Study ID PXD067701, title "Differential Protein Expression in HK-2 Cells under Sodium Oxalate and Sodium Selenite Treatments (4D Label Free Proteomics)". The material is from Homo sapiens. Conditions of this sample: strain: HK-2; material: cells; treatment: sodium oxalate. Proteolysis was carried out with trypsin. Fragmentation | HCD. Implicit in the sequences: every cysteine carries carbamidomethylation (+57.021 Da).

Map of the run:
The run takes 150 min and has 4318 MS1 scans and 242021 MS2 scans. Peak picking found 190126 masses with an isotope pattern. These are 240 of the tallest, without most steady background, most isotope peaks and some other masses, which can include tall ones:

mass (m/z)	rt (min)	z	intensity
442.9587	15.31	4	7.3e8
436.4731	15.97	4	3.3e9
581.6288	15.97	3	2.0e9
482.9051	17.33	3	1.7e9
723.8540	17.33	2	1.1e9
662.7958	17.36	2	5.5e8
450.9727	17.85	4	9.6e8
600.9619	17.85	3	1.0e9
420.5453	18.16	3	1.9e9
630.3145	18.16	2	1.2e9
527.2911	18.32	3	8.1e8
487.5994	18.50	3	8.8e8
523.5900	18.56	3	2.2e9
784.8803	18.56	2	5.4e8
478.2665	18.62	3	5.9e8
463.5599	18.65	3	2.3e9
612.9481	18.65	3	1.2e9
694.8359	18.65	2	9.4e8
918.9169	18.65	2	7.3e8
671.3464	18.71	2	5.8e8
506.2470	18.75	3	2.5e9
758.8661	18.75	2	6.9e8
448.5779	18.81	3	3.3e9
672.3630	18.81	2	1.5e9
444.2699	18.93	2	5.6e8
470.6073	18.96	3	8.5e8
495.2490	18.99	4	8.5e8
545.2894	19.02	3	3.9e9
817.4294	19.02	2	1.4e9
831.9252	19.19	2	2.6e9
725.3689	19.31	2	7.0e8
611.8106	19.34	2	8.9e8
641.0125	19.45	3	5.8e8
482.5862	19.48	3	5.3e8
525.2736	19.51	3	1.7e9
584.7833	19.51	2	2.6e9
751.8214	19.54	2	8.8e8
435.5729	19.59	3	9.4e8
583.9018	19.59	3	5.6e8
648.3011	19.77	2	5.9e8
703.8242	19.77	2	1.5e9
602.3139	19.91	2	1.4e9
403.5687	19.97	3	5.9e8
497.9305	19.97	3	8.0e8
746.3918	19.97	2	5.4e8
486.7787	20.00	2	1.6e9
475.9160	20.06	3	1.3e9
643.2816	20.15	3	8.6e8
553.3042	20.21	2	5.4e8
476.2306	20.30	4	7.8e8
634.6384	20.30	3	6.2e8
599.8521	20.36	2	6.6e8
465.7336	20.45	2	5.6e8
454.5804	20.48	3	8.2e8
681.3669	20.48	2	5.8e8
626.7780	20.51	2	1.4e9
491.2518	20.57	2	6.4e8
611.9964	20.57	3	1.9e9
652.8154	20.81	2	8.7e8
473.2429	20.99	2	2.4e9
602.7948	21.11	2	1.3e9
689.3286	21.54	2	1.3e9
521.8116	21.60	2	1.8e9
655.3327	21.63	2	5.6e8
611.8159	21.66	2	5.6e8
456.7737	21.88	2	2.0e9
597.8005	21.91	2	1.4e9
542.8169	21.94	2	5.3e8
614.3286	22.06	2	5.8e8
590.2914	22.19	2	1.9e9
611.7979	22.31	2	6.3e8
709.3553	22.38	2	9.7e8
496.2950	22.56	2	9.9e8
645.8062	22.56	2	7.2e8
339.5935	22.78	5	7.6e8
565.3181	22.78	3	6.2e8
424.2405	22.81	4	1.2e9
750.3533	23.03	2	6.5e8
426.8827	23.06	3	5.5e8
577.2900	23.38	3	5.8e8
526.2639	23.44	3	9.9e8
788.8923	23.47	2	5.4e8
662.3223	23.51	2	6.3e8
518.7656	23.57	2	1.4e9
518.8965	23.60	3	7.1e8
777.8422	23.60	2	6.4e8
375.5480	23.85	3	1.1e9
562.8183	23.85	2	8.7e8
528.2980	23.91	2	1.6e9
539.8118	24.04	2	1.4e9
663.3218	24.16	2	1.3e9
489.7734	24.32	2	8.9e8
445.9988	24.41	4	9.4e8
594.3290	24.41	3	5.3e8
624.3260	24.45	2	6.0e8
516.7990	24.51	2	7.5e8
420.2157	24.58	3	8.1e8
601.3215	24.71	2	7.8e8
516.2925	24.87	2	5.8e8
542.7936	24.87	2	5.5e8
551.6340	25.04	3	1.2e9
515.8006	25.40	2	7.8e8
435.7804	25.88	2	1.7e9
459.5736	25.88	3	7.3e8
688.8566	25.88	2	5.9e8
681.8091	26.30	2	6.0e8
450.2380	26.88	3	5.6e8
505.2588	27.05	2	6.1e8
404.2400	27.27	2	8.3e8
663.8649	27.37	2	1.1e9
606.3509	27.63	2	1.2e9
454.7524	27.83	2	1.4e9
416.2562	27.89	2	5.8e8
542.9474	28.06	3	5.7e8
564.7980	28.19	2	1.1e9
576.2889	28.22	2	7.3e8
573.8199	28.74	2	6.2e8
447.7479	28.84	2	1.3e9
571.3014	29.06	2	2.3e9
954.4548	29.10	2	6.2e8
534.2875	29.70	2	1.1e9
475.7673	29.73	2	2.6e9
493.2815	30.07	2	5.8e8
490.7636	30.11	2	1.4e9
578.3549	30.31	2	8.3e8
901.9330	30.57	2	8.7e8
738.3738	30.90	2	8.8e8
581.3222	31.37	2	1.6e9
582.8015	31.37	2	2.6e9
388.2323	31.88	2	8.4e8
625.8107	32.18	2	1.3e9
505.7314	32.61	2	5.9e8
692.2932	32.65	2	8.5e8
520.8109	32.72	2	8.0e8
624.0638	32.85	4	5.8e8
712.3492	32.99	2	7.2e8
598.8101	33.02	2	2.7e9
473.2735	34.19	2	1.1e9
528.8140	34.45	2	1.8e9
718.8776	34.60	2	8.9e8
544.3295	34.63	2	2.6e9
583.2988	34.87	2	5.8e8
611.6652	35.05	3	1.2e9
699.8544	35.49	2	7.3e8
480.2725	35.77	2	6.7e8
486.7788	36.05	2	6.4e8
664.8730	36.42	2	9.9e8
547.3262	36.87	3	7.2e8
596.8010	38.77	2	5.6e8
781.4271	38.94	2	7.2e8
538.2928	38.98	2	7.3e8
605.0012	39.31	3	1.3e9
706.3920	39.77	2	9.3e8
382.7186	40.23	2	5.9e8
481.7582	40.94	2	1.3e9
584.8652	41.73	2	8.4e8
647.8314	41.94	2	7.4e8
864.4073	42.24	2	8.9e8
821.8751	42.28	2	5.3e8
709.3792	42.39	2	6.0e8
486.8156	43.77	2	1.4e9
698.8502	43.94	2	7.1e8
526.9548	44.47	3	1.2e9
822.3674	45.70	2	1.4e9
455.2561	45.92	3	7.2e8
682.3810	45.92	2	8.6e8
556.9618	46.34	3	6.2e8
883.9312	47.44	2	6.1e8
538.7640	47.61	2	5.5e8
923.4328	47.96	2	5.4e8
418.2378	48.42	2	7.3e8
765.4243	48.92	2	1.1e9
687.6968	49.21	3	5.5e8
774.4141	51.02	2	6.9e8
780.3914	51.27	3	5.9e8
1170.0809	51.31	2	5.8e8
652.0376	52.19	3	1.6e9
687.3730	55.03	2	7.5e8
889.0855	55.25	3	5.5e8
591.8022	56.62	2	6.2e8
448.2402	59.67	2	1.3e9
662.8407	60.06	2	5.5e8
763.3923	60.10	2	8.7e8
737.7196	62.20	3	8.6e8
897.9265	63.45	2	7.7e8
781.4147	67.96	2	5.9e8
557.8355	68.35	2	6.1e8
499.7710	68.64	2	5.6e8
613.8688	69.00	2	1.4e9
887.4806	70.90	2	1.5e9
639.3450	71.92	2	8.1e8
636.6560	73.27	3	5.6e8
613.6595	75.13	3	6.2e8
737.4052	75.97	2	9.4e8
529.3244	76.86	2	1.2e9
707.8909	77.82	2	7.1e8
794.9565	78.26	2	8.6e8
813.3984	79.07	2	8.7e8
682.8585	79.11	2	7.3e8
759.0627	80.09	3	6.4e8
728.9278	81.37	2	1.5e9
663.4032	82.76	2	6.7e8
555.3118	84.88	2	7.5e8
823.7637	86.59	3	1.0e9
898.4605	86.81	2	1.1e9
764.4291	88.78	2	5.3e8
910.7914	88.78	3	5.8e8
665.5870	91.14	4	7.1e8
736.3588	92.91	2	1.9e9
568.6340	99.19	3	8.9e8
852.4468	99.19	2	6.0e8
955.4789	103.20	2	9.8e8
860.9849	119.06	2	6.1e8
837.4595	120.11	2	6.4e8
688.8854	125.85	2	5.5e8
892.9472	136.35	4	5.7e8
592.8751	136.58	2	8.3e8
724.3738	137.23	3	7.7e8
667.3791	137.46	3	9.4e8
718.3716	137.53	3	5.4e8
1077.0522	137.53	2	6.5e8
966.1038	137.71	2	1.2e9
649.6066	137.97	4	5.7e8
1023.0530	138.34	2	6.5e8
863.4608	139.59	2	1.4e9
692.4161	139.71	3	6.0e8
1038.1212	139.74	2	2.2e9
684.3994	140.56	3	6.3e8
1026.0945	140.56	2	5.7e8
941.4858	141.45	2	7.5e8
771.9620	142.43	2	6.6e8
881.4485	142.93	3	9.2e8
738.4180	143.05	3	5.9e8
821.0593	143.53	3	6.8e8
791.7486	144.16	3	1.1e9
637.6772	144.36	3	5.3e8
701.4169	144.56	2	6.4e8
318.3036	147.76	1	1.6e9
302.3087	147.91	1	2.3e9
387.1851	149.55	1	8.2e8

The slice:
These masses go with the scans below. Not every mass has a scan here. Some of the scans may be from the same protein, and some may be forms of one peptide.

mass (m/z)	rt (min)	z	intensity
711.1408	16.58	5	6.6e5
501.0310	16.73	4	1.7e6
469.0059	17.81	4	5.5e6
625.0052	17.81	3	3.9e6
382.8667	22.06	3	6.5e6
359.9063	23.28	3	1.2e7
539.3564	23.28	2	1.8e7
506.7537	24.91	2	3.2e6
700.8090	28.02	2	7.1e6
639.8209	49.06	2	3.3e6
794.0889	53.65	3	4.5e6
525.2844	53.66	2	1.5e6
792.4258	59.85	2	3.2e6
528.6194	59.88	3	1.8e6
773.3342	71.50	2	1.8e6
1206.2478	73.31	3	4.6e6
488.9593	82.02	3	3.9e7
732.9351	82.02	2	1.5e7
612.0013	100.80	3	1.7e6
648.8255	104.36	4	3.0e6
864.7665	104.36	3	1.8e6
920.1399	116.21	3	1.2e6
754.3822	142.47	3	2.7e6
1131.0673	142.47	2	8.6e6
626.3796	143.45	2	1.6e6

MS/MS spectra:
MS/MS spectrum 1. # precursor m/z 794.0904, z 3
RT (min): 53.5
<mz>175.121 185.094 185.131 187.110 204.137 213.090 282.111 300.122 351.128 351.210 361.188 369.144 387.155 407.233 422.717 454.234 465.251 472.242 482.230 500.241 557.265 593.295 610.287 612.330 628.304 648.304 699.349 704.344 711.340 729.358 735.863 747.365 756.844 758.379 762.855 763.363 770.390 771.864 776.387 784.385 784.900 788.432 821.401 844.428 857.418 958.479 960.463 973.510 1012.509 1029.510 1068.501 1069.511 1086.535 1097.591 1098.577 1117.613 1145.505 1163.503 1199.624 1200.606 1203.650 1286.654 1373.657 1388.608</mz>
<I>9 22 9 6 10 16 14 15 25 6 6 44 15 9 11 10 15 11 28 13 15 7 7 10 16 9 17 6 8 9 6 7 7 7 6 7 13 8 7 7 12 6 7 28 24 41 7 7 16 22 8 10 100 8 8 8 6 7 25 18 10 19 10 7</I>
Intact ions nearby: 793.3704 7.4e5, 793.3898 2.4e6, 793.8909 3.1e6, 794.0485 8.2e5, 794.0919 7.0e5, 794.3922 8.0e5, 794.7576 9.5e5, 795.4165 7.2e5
Possible identities:
- ALATPGHTQGHLVYLLDGEPYK	60%
- ALVSAGNPGAWRGLSTSAAAHAASR isolated at M+1	5%
From: Probable thioesterase PNKD (PNKD, Q8N490), if the peptide is right
Peak labels (best match): 185.13 (b2), 407.23 (y3), 593.30 (y5), 821.40 (y7), 1012.51 (y18++), 1098.58 (y20++)

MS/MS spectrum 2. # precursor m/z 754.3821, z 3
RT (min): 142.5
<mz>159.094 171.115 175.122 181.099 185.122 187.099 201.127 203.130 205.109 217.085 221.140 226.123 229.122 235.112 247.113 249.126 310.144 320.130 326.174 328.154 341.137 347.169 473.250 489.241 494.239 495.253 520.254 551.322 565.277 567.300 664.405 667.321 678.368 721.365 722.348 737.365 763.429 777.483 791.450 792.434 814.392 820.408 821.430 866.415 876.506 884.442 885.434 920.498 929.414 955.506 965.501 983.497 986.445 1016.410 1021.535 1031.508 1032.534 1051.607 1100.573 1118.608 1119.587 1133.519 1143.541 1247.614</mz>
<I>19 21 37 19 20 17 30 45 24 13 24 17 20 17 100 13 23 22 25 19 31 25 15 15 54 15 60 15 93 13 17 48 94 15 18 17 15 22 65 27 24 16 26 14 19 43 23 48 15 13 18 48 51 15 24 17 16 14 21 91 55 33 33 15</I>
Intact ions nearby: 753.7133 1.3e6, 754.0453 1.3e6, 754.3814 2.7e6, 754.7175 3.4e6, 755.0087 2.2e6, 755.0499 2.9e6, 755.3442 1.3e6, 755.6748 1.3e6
Possible identities:
- YPLDFTFVCPTEIIAFGDR	99%
From: Peroxiredoxin-4 (PRDX4, Q13162)
Peak labels: 175.12 (y1), 310.14 (int. PTE-H2O), 320.13 (int. FGD), 326.17 (int. PLD), 328.15 (int. PTE), 347.17 (y3), 489.24 (b4), 494.24 (y4), 565.28 (y5), 678.37 (y6), 721.37 (int. PLDFTF), 737.37 (b6), 791.45 (y7), 866.42 (b7-H2O), 884.44 (b7), 920.50 (y8), 955.51 (a8), 965.50 (b8-H2O), 983.50 (b8), 1021.54 (y9), 1100.57 (y10-H2O), 1118.61 (y10), 1143.54 (b9)

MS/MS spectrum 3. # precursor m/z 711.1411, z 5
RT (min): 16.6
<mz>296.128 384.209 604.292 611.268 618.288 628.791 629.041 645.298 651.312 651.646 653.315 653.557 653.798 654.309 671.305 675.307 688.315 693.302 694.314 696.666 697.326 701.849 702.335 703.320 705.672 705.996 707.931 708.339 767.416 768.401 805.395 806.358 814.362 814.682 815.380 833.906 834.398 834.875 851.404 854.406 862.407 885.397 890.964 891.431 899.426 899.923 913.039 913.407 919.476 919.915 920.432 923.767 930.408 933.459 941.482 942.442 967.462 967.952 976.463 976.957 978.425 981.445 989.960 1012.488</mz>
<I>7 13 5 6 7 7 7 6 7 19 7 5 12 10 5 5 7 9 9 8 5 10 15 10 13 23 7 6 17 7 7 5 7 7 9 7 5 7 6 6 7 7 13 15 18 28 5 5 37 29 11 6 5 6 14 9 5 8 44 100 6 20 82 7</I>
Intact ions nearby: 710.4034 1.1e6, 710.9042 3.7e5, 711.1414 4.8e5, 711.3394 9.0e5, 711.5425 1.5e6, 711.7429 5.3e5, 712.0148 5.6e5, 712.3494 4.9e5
Possible identities:
- KGPASDTASPEGHASDMEGQGHVHGVASSPSHDLAK	60%
From: L-amino-acid oxidase (IL4I1, Q96RQ9), if the peptide is right
Peak labels: 384.21 (y7++), 618.29 (b13++), 645.30 (b14-NH3++), 653.32 (y6-NH3), 653.80 (b14++), 688.32 (b15-H2O++), 697.33 (b15++), 767.42 (y7), 814.36 (b25+++), 815.38 (b9), 913.41 (b19++), 941.48 (y9), 1012.49 (y10)

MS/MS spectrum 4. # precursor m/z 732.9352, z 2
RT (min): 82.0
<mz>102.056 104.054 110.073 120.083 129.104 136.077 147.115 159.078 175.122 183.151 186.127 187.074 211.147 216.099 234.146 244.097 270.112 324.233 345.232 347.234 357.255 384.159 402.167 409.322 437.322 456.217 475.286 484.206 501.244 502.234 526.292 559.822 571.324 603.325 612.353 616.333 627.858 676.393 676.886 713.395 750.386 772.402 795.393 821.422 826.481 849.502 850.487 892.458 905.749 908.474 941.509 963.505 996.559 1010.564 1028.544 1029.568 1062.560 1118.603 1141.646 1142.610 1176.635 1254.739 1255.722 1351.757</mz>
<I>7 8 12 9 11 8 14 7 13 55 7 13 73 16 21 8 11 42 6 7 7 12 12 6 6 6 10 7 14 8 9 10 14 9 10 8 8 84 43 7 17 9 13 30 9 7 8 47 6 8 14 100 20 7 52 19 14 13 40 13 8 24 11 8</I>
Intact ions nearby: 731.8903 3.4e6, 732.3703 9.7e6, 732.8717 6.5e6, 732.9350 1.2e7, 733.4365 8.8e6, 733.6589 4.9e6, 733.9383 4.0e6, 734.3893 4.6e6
Possible identities:
- IPLLSDLTHQISK	99%
From: Peroxiredoxin-4 (PRDX4, Q13162)
Peak labels: 110.07 (imm. H), 129.10 (y1-H2O), 147.12 (y1), 183.15 (a2), 211.15 (b2), 234.15 (y2), 324.23 (b3), 347.23 (y3), 409.32 (a4), 437.32 (b4), 475.29 (y4), 526.29 (int. PLLSD), 559.82 (b10++), 571.32 (y10++), 612.35 (y5), 627.86 (y11++), 676.39 (y12++), 713.40 (y6), 826.48 (y7), 941.51 (y8), 1028.54 (y9), 1118.60 (b10), 1141.65 (y10), 1254.74 (y11), 1351.76 (y12)
Further peaks fit a co-eluting peptide: DATNVAAAFEEAVR [z=2] - 175.12 (y1), 187.07 (b2), 402.17 (b4), 750.39 (y6), 821.42 (y7), 892.46 (y8), 1062.56 (y10)

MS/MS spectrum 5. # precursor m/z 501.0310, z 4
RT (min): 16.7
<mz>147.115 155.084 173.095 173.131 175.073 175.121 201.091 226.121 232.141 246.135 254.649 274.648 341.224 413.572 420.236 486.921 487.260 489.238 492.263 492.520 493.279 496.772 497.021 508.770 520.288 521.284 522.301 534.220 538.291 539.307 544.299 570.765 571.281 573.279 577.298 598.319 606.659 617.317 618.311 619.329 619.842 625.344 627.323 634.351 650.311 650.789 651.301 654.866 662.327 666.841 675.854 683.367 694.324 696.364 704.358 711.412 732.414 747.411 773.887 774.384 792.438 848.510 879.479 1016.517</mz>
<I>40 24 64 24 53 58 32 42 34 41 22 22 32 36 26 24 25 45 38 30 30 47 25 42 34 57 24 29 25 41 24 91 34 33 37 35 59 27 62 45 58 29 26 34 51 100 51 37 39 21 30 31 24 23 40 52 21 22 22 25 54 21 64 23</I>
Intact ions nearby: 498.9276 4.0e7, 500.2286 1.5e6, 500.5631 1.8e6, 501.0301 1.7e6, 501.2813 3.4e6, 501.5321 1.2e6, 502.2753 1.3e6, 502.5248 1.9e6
Possible identities:
- KIEHGALVHHSGTITCLK	99%
From: p21-activated protein kinase-interacting protein 1 (PAK1IP1, Q9NWT1)
Peak labels: 147.12 (y1), 246.14 (b4-NH3++), 254.65 (b4++), 274.65 (b5-NH3++), 341.22 (int. GALV), 420.24 (y3), 493.28 (b9++), 496.77 (p-NH3++++), 497.02 (p-NH3++++ isotope), 508.77 (y9++), 521.28 (y4), 544.30 (y15+++), 577.30 (y10++), 618.31 (y11-NH3++), 619.33 (b6-NH3), 625.34 (b12-NH3++), 634.35 (y5), 675.85 (b13-NH3++), 683.37 (y12++), 732.41 (b7-NH3), 747.41 (y14++), 792.44 (y7), 848.51 (b8), 879.48 (y8), 1016.52 (y9)

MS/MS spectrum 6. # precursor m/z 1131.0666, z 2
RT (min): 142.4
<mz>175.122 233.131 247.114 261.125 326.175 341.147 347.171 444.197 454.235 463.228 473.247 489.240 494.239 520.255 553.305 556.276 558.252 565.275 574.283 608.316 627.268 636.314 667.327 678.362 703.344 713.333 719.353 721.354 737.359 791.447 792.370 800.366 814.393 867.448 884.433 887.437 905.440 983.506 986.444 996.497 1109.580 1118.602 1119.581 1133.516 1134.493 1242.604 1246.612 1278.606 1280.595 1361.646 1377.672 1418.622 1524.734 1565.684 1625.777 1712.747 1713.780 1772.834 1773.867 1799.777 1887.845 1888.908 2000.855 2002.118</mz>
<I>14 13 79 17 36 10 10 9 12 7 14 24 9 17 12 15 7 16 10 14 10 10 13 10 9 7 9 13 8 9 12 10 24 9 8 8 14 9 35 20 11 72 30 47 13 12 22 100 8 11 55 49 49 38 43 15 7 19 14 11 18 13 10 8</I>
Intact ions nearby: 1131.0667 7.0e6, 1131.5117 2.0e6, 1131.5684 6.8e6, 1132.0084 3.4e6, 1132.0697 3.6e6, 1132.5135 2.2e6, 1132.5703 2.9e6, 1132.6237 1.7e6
The same neutral mass as scan 2, at another charge and at about the same time. The peaks in common include scan 2's b8, y1, y3, y4, y5, y6, y7 and y10.
Possible identities:
- YPLDFTFVCPTEIIAFGDR	99%
From: Peroxiredoxin-4 (PRDX4, Q13162)
Peak labels: 175.12 (y1), 233.13 (a2), 261.13 (b2), 326.18 (int. PLD), 347.17 (y3), 473.25 (int. PLDF), 489.24 (b4), 494.24 (y4), 565.28 (y5), 608.32 (a5), 636.31 (b5), 678.36 (y6), 719.35 (b6-H2O), 737.36 (b6), 791.45 (y7), 884.43 (b7), 983.51 (b8), 1118.60 (y10), 1278.61 (y11), 1377.67 (y12), 1524.73 (y13), 1625.78 (y14), 1772.83 (y15)

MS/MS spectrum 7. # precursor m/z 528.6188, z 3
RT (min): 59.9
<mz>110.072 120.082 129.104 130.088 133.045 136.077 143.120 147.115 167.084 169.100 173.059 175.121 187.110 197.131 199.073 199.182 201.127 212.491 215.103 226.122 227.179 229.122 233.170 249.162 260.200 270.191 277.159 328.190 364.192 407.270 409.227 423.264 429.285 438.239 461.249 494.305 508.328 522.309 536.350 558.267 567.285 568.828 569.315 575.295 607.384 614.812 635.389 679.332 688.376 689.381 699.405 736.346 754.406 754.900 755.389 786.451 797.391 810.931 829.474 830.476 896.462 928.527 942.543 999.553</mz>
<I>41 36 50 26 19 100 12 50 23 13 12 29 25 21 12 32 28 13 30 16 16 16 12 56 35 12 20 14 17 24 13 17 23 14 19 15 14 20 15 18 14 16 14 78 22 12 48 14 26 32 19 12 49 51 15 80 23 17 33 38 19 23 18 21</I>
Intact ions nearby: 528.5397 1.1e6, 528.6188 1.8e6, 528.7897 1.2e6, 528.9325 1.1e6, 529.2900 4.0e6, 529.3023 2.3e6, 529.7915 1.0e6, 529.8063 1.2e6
Possible identities:
- VPPSLLCEINTNAR	90%
From: p21-activated protein kinase-interacting protein 1 (PAK1IP1, Q9NWT1)
Peak labels: 133.05 (imm. C(cam)), 175.12 (y1), 197.13 (b2), 461.25 (y4), 494.31 (b5), 558.27 (y5-NH3), 575.30 (y5), 607.38 (b6), 688.38 (y6), 896.46 (b8)

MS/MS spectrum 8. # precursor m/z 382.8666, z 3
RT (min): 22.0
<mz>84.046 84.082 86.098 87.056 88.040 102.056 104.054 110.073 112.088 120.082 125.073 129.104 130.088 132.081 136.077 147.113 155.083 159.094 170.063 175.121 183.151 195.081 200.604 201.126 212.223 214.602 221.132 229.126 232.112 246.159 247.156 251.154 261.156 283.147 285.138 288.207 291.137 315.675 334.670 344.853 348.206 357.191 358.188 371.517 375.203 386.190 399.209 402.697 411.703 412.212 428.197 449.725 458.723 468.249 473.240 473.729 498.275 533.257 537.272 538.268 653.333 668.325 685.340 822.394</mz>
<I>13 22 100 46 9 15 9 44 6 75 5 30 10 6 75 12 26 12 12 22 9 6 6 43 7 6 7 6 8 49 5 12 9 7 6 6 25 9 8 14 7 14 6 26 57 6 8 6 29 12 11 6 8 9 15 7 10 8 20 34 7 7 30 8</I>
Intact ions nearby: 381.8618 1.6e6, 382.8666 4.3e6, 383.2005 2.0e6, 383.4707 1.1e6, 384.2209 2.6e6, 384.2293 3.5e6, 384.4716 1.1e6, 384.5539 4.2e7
Possible identities:
- NPLHFYEAR	99%
From: Nidogen-2 (NID2, Q14112)
Peak labels: 84.05 (imm. E-H2O), 86.10 (imm. L/I), 87.06 (a1), 102.06 (imm. E), 110.07 (imm. H), 112.09 (imm. R-NH3), 120.08 (imm. F), 136.08 (imm. Y), 175.12 (y1), 195.08 (b2-NH3), 246.16 (y2), 251.15 (int. LH), 285.14 (int. HF), 344.85 (y8+++), 348.21 (int. PLH), 357.19 (y3-H2O), 375.20 (y3), 402.70 (y6-H2O++), 411.70 (y6++), 468.25 (y7++), 538.27 (y4), 685.34 (y5), 822.39 (y6)

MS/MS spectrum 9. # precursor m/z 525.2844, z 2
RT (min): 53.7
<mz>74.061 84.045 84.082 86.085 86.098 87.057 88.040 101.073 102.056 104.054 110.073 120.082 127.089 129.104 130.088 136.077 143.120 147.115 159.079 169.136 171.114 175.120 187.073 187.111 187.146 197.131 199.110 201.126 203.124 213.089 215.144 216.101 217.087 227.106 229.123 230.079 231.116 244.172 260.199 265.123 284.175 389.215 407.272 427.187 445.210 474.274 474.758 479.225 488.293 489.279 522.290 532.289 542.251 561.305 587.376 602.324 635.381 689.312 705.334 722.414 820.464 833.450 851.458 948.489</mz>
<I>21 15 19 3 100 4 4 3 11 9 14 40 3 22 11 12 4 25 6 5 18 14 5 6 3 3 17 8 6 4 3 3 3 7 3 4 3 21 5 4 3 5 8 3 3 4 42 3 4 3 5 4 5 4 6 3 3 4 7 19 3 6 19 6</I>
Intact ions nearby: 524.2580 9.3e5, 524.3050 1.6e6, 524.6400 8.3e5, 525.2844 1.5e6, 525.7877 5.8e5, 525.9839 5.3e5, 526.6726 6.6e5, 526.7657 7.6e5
Possible identities:
- TPESLDFLK	90%
From: Unconventional myosin-Ie (MYO1E, Q12965)
Peak labels: 74.06 (a1), 84.05 (imm. E-H2O), 84.08 (imm. K-NH3), 86.10 (imm. L/I), 88.04 (imm. D), 102.06 (imm. E), 120.08 (imm. F), 129.10 (y1-H2O), 130.09 (y1-NH3), 147.12 (y1), 171.11 (a2), 199.11 (b2), 201.13 (int. SL), 227.11 (int. PE), 260.20 (y2), 407.27 (y3), 474.76 (y8++), 522.29 (y4), 542.25 (int. PESLD), 635.38 (y5), 722.41 (y6), 833.45 (y7-H2O), 851.46 (y7)

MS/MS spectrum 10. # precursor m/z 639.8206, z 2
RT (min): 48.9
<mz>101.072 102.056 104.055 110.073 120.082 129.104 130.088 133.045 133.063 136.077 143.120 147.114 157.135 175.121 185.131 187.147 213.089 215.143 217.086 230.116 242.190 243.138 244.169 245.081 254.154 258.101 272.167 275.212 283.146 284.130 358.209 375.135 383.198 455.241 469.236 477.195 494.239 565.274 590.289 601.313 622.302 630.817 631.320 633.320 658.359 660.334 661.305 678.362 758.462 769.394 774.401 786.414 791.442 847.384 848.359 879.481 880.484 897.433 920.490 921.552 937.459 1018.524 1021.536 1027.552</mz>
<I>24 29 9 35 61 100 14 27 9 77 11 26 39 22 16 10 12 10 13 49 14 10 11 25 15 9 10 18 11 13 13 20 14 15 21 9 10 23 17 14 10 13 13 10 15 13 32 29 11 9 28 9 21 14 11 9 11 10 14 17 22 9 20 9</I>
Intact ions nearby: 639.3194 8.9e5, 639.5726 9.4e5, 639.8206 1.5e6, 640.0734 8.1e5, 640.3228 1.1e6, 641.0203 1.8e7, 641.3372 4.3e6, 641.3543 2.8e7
Against scan 6, the neutral mass is about 982.49 Da lighter. Shared peaks include scan 6's y1, y4, y5, y6 and y7.
Possible identities:
- CPTEIIAFGDR	95%
From: Peroxiredoxin-4 (PRDX4, Q13162)
Peak labels: 102.06 (imm. E), 120.08 (imm. F), 133.05 (a1), 175.12 (y1), 494.24 (y4), 565.27 (y5), 678.36 (y6), 791.44 (y7), 920.49 (y8), 1021.54 (y9)

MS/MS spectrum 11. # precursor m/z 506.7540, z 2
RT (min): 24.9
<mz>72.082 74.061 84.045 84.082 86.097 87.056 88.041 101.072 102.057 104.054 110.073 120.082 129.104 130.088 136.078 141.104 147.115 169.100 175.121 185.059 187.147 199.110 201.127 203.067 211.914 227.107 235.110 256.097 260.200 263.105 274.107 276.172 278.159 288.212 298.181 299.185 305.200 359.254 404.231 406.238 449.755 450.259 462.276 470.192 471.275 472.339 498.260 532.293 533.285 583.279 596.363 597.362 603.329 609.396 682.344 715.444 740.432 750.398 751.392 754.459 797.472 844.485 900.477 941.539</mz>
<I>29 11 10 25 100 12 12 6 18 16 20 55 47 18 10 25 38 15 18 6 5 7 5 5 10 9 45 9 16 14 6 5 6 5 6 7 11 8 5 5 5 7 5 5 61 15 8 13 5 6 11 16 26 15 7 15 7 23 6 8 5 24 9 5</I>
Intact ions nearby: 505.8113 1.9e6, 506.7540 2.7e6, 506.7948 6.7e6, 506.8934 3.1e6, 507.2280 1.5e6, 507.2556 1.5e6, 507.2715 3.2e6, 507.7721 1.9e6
Possible identities:
- DFFAQQTR	95%
From: Mesoderm induction early response protein 1 (MIER1, Q8N108)
Peak labels: 74.06 (imm. T), 84.05 (imm. Q-NH3), 88.04 (a1), 101.07 (imm. Q), 120.08 (imm. F), 175.12 (y1), 235.11 (a2), 263.11 (b2), 276.17 (y2), 404.23 (y3), 532.29 (y4), 603.33 (y5), 750.40 (y6)

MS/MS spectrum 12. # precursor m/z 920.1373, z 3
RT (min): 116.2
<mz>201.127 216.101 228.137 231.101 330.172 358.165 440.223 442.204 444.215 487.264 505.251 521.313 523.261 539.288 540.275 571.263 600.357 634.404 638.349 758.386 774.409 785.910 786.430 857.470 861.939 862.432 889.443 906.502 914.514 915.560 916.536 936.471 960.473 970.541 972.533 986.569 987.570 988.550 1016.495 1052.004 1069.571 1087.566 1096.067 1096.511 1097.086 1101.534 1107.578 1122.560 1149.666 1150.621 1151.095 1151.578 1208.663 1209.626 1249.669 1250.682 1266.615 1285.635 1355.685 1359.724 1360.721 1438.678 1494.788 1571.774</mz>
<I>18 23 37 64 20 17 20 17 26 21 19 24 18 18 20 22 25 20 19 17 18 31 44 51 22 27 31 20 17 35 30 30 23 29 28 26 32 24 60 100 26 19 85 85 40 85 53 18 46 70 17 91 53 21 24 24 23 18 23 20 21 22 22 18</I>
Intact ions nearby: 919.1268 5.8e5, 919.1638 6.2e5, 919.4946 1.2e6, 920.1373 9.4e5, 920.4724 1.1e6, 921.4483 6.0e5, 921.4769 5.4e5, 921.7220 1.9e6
Possible identities:
- INTEVVACSVDSQFTHLAWINTPR	99%
From: Peroxiredoxin-4 (PRDX4, Q13162)
Peak labels: 228.14 (b2), 440.22 (b4-H2O), 444.22 (int. NTEV), 487.26 (y4), 539.29 (b5-H2O), 540.28 (b5-NH3), 600.36 (y5), 638.35 (b6-H2O), 785.91 (y13++), 786.43 (y6), 857.47 (y7), 936.47 (y16++), 970.54 (y8), 1016.50 (y17++), 1052.00 (y18++), 1101.53 (y19++), 1151.10 (y20++), 1208.66 (y10)

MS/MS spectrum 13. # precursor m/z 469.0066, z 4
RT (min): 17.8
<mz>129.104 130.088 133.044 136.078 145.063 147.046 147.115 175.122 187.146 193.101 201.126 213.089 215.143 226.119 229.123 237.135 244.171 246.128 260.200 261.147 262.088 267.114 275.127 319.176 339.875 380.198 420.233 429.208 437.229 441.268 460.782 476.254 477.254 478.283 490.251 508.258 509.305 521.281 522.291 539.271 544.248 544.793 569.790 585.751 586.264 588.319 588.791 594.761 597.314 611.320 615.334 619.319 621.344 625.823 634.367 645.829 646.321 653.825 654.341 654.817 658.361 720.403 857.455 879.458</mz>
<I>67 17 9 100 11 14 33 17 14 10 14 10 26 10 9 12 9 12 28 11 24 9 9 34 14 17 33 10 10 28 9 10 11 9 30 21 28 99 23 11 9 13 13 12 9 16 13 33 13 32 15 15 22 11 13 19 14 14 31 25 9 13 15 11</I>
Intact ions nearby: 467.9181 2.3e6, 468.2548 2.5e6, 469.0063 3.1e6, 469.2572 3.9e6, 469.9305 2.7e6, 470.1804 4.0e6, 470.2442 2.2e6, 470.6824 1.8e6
Relative to scan 5, this peptide measures about 128.10 Da lighter. The peaks in common include that scan's y1, y3 and y4.
Possible identities:
- IEHGALVHHSGTITCLK	99%
From: p21-activated protein kinase-interacting protein 1 (PAK1IP1, Q9NWT1)
Peak labels: 129.10 (y1-H2O), 130.09 (y1-NH3), 133.04 (imm. C(cam)), 147.12 (y1), 215.14 (a2), 260.20 (y2), 261.15 (y4++), 380.20 (b3), 420.23 (y3), 490.25 (b5-H2O), 508.26 (b5), 521.28 (y4), 611.32 (b12-H2O++), 621.34 (b6), 634.37 (y5)

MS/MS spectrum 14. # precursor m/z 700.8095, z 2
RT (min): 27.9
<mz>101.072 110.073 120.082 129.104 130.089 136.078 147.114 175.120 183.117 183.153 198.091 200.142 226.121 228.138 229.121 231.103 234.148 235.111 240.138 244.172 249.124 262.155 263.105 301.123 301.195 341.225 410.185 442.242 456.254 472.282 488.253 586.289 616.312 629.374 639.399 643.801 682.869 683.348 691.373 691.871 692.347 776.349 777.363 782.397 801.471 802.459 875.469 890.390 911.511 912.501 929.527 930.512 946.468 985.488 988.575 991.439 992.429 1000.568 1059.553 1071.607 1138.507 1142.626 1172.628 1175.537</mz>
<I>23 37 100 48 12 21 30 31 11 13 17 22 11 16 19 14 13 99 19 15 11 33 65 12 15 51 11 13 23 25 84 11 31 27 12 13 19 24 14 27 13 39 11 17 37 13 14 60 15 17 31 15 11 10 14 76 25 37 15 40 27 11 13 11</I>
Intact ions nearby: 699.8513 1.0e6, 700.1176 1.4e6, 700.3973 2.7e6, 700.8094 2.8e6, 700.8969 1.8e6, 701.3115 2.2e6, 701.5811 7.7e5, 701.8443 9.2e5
Possible identities:
- DFFTNCQPESR	99%
From: GDNF family receptor alpha-1 (GFRA1, P56159)
Peak labels: 101.07 (imm. Q), 120.08 (imm. F), 175.12 (y1), 235.11 (a2), 262.16 (y2), 263.11 (b2), 488.25 (y4), 616.31 (y5), 776.35 (y6), 890.39 (y7), 991.44 (y8), 1138.51 (y9)

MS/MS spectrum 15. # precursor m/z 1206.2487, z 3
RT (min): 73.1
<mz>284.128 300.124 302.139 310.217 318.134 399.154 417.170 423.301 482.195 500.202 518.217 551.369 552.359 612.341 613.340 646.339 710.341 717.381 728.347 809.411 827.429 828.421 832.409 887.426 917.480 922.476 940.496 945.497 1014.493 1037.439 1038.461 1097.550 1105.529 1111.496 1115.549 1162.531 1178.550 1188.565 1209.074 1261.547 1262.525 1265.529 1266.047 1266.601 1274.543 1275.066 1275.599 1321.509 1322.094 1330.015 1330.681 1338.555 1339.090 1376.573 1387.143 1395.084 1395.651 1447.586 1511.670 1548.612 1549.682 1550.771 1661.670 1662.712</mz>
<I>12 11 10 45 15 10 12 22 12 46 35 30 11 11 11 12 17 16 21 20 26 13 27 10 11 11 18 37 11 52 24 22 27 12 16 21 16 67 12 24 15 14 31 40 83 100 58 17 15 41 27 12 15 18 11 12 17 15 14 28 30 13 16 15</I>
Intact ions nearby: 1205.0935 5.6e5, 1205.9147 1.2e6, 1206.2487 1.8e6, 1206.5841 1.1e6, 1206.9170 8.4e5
Possible identities:
- EATDTPIVIQPASATETTQLTADSHPSYHTDGFN isolated at M+1	50%
- EATDTPIVIQPASATETTQ(deam)LTADSHPSYHTDGFN	20%
From: DnaJ homolog subfamily C member 5 (DNAJC5, Q9H3Z4), if the peptide is right
Peak labels (best match): 284.13 (b3-H2O), 300.12 (int. TDT-H2O), 302.14 (b3), 310.22 (int. PIV), 318.13 (int. TDT), 399.15 (b4-H2O), 417.17 (b4), 423.30 (int. PIVI), 500.20 (b5-H2O), 518.22 (b5), 710.34 (b7-H2O), 728.35 (b7), 809.41 (b8-H2O), 827.43 (b8), 922.48 (b9-H2O), 940.50 (b9), 1037.44 (y9), 1105.53 (y31+++), 1111.50 (y20++), 1261.55 (y11), 1266.05 (y24-NH3++), 1274.54 (y24++), 1376.57 (y12), 1447.59 (y13), 1548.61 (y14)

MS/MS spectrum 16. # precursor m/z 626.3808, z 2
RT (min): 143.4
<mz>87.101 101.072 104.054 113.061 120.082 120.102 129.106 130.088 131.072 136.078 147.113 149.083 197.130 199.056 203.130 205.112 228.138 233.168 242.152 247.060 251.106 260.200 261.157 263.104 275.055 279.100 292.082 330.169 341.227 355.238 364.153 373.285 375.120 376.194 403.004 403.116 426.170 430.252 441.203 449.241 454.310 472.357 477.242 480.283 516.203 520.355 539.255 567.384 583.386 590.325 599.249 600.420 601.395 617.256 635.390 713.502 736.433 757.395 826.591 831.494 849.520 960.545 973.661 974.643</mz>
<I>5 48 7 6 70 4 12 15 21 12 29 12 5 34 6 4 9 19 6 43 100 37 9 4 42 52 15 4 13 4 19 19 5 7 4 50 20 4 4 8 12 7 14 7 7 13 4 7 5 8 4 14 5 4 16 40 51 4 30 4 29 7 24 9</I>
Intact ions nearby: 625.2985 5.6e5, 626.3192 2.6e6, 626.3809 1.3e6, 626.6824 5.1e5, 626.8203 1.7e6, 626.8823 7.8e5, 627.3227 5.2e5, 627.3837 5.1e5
Possible identities:
- DYFLLQVLLK	99%
From: SUMO-activating enzyme subunit 1 (SAE1, Q9UBE0)
Peak labels: 101.07 (imm. Q), 120.08 (imm. F), 130.09 (y1-NH3), 136.08 (imm. Y), 147.11 (y1), 228.14 (int. QV), 242.15 (int. LQ), 251.11 (a2), 260.20 (y2), 279.10 (b2), 355.24 (int. LLQ), 373.29 (y3), 426.17 (b3), 454.31 (int. LLQV), 472.36 (y4), 539.26 (b4), 583.39 (y5-NH3), 600.42 (y5), 713.50 (y6), 826.59 (y7), 973.66 (y8)

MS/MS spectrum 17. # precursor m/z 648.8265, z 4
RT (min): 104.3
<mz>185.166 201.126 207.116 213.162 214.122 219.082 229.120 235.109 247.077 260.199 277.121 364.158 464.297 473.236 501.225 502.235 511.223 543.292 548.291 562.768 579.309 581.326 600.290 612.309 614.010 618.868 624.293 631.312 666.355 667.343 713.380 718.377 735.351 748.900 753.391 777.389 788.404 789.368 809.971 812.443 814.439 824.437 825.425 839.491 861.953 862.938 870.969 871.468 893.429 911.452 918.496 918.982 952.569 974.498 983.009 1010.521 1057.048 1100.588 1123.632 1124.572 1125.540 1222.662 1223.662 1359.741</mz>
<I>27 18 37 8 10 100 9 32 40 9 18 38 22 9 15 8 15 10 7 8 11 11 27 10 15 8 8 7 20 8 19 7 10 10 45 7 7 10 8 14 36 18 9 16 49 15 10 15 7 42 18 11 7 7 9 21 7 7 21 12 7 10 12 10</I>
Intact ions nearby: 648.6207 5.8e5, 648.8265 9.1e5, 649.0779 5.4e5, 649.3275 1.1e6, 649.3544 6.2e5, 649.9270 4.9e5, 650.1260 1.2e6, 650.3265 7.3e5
Possible identities:
- DMFSFEIPEHHVIVSASSDGFIK	99%
From: p21-activated protein kinase-interacting protein 1 (PAK1IP1, Q9NWT1)
Peak labels: 219.08 (a2), 247.08 (b2), 260.20 (y2), 464.30 (y4), 501.23 (int. PEHH), 511.22 (int. FSFE), 579.31 (y5), 600.29 (int. PEHHV), 666.36 (y6), 713.38 (int. PEHHVI), 748.90 (y14++), 753.39 (y7), 824.44 (y8), 861.95 (y16++), 893.43 (y9-H2O), 911.45 (y9), 918.50 (y17++), 974.50 (y18-NH3++), 983.01 (y18++), 1010.52 (y10), 1222.66 (y12), 1223.66 (y12 isotope), 1359.74 (y13)

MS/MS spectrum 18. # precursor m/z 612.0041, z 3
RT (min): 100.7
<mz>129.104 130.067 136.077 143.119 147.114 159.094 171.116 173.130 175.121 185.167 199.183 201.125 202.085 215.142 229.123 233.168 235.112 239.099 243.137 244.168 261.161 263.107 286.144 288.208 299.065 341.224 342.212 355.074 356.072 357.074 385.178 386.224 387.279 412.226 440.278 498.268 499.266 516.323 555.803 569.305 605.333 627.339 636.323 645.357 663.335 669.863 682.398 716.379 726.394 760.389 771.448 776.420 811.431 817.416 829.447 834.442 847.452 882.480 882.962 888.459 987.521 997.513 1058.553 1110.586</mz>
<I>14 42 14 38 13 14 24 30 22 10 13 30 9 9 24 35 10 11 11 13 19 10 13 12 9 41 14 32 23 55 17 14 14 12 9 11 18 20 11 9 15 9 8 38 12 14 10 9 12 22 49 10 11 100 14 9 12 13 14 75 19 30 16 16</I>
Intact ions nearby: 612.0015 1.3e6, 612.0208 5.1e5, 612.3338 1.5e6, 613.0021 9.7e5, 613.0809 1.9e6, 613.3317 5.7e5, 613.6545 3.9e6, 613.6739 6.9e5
Possible identities:
- FLSESVLAVAGDEEVIR	90%
From: p21-activated protein kinase-interacting protein 1 (PAK1IP1, Q9NWT1)
Peak labels: 175.12 (y1), 233.17 (a2), 261.16 (b2), 288.21 (y2), 387.28 (y3), 516.32 (y4), 627.34 (y5-H2O), 645.36 (y5), 663.34 (b6), 760.39 (y6), 776.42 (b7), 817.42 (y7), 829.45 (b8-H2O), 847.45 (b8), 888.46 (y8), 987.52 (y9), 1058.55 (y10)

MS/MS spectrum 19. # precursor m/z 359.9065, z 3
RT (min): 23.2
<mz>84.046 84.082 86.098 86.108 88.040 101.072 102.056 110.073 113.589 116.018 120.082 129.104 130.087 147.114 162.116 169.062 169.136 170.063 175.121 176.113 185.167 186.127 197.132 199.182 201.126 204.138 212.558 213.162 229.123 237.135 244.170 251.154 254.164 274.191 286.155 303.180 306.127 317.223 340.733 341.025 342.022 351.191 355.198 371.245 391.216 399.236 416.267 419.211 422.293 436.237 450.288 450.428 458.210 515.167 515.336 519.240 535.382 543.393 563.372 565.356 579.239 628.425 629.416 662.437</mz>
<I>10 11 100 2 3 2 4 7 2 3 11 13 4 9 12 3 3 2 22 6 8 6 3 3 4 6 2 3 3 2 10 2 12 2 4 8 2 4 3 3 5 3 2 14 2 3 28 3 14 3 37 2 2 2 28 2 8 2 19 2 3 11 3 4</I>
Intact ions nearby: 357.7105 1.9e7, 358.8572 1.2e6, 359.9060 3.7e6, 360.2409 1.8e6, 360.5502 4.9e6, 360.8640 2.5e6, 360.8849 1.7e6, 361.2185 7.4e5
Possible identities:
- RPPVIVLQR	99%
From: Serine protease HTRA1 (HTRA1, Q92743)
Peak labels: 84.05 (imm. Q-NH3), 86.10 (imm. L/I), 101.07 (imm. Q), 169.14 (int. PV-CO), 175.12 (y1), 176.11 (b3++), 185.17 (int. VI-CO), 197.13 (int. PV), 213.16 (int. VI), 237.14 (b2-NH3), 254.16 (b2), 286.16 (y2-NH3), 303.18 (y2), 399.24 (y3-NH3), 416.27 (y3), 422.29 (a4), 450.29 (b4), 515.34 (y4), 535.38 (a5), 563.37 (b5), 628.43 (y5), 662.44 (b6)

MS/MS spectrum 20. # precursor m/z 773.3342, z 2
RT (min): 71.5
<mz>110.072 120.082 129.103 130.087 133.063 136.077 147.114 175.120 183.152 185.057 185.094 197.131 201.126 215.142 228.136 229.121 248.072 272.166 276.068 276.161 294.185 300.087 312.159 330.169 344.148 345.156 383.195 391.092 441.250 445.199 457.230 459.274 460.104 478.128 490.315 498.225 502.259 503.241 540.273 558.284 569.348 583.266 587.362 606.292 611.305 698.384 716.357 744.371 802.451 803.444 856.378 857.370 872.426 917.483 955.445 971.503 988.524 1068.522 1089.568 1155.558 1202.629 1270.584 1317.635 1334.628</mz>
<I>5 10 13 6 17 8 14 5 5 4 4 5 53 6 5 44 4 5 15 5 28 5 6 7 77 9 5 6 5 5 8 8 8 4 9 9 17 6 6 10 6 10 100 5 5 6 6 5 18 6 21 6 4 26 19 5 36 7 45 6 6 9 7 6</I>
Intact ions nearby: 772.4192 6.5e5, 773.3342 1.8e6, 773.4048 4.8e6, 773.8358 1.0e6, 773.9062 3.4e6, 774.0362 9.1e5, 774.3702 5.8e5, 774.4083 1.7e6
Possible identities:
- DCDSLVCLCEFK	99%
From: p21-activated protein kinase-interacting protein 1 (PAK1IP1, Q9NWT1)
Peak labels: 120.08 (imm. F), 129.10 (y1-H2O), 130.09 (y1-NH3), 147.11 (y1), 248.07 (a2), 276.07 (b2), 294.19 (y2), 391.09 (b3), 478.13 (b4), 583.27 (y4), 856.38 (y6), 955.45 (y7), 1068.52 (y8), 1155.56 (y9), 1270.58 (y10)

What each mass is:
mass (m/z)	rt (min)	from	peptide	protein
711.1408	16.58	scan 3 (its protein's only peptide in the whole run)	KGPASDTASPEGHASDMEGQGHVHGVASSPSHDLAK (uncertain)	IL4I1, if the peptide is right (rests on one peptide)
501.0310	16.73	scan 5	KIEHGALVHHSGTITCLK	PAK1IP1
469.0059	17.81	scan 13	IEHGALVHHSGTITCLK	PAK1IP1
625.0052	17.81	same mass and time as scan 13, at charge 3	IEHGALVHHSGTITCLK	PAK1IP1
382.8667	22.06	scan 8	NPLHFYEAR	NID2
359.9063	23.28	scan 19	RPPVIVLQR	HTRA1
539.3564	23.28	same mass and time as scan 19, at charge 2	RPPVIVLQR	HTRA1
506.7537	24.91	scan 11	DFFAQQTR	MIER1
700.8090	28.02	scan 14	DFFTNCQPESR	GFRA1
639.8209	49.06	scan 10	CPTEIIAFGDR	PRDX4
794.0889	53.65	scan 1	ALATPGHTQGHLVYLLDGEPYK (uncertain)	PNKD, if the peptide is right
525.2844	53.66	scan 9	TPESLDFLK	MYO1E
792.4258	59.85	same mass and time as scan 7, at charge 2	VPPSLLCEINTNAR	PAK1IP1
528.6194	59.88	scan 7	VPPSLLCEINTNAR	PAK1IP1
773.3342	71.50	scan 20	DCDSLVCLCEFK	PAK1IP1
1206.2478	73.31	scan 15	EATDTPIVIQPASATETTQLTADSHPSYHTDGFN isolated at M+1 (uncertain)	DNAJC5, if the peptide is right
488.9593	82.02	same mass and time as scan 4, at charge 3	IPLLSDLTHQISK	PRDX4
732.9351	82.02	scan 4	IPLLSDLTHQISK	PRDX4
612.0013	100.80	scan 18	FLSESVLAVAGDEEVIR	PAK1IP1
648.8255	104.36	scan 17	DMFSFEIPEHHVIVSASSDGFIK	PAK1IP1
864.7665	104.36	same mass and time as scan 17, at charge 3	DMFSFEIPEHHVIVSASSDGFIK	PAK1IP1
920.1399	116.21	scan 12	INTEVVACSVDSQFTHLAWINTPR	PRDX4
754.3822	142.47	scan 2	YPLDFTFVCPTEIIAFGDR	PRDX4
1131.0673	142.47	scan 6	YPLDFTFVCPTEIIAFGDR	PRDX4
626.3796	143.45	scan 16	DYFLLQVLLK	SAE1

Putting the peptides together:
- Scans 2, 4, 6, 10 and 12: 4 peptides of Peroxiredoxin-4 (PRDX4, Q13162). These scans cover residues 116-134, 141-164 and 174-186 of its 271 residues.
- Scans 5, 7, 13, 17, 18 and 20: 6 peptides of p21-activated protein kinase-interacting protein 1 (PAK1IP1, Q9NWT1). These scans cover residues 72-89, 212-228, 231-242, 250-272 and 282-295 of its 392 residues.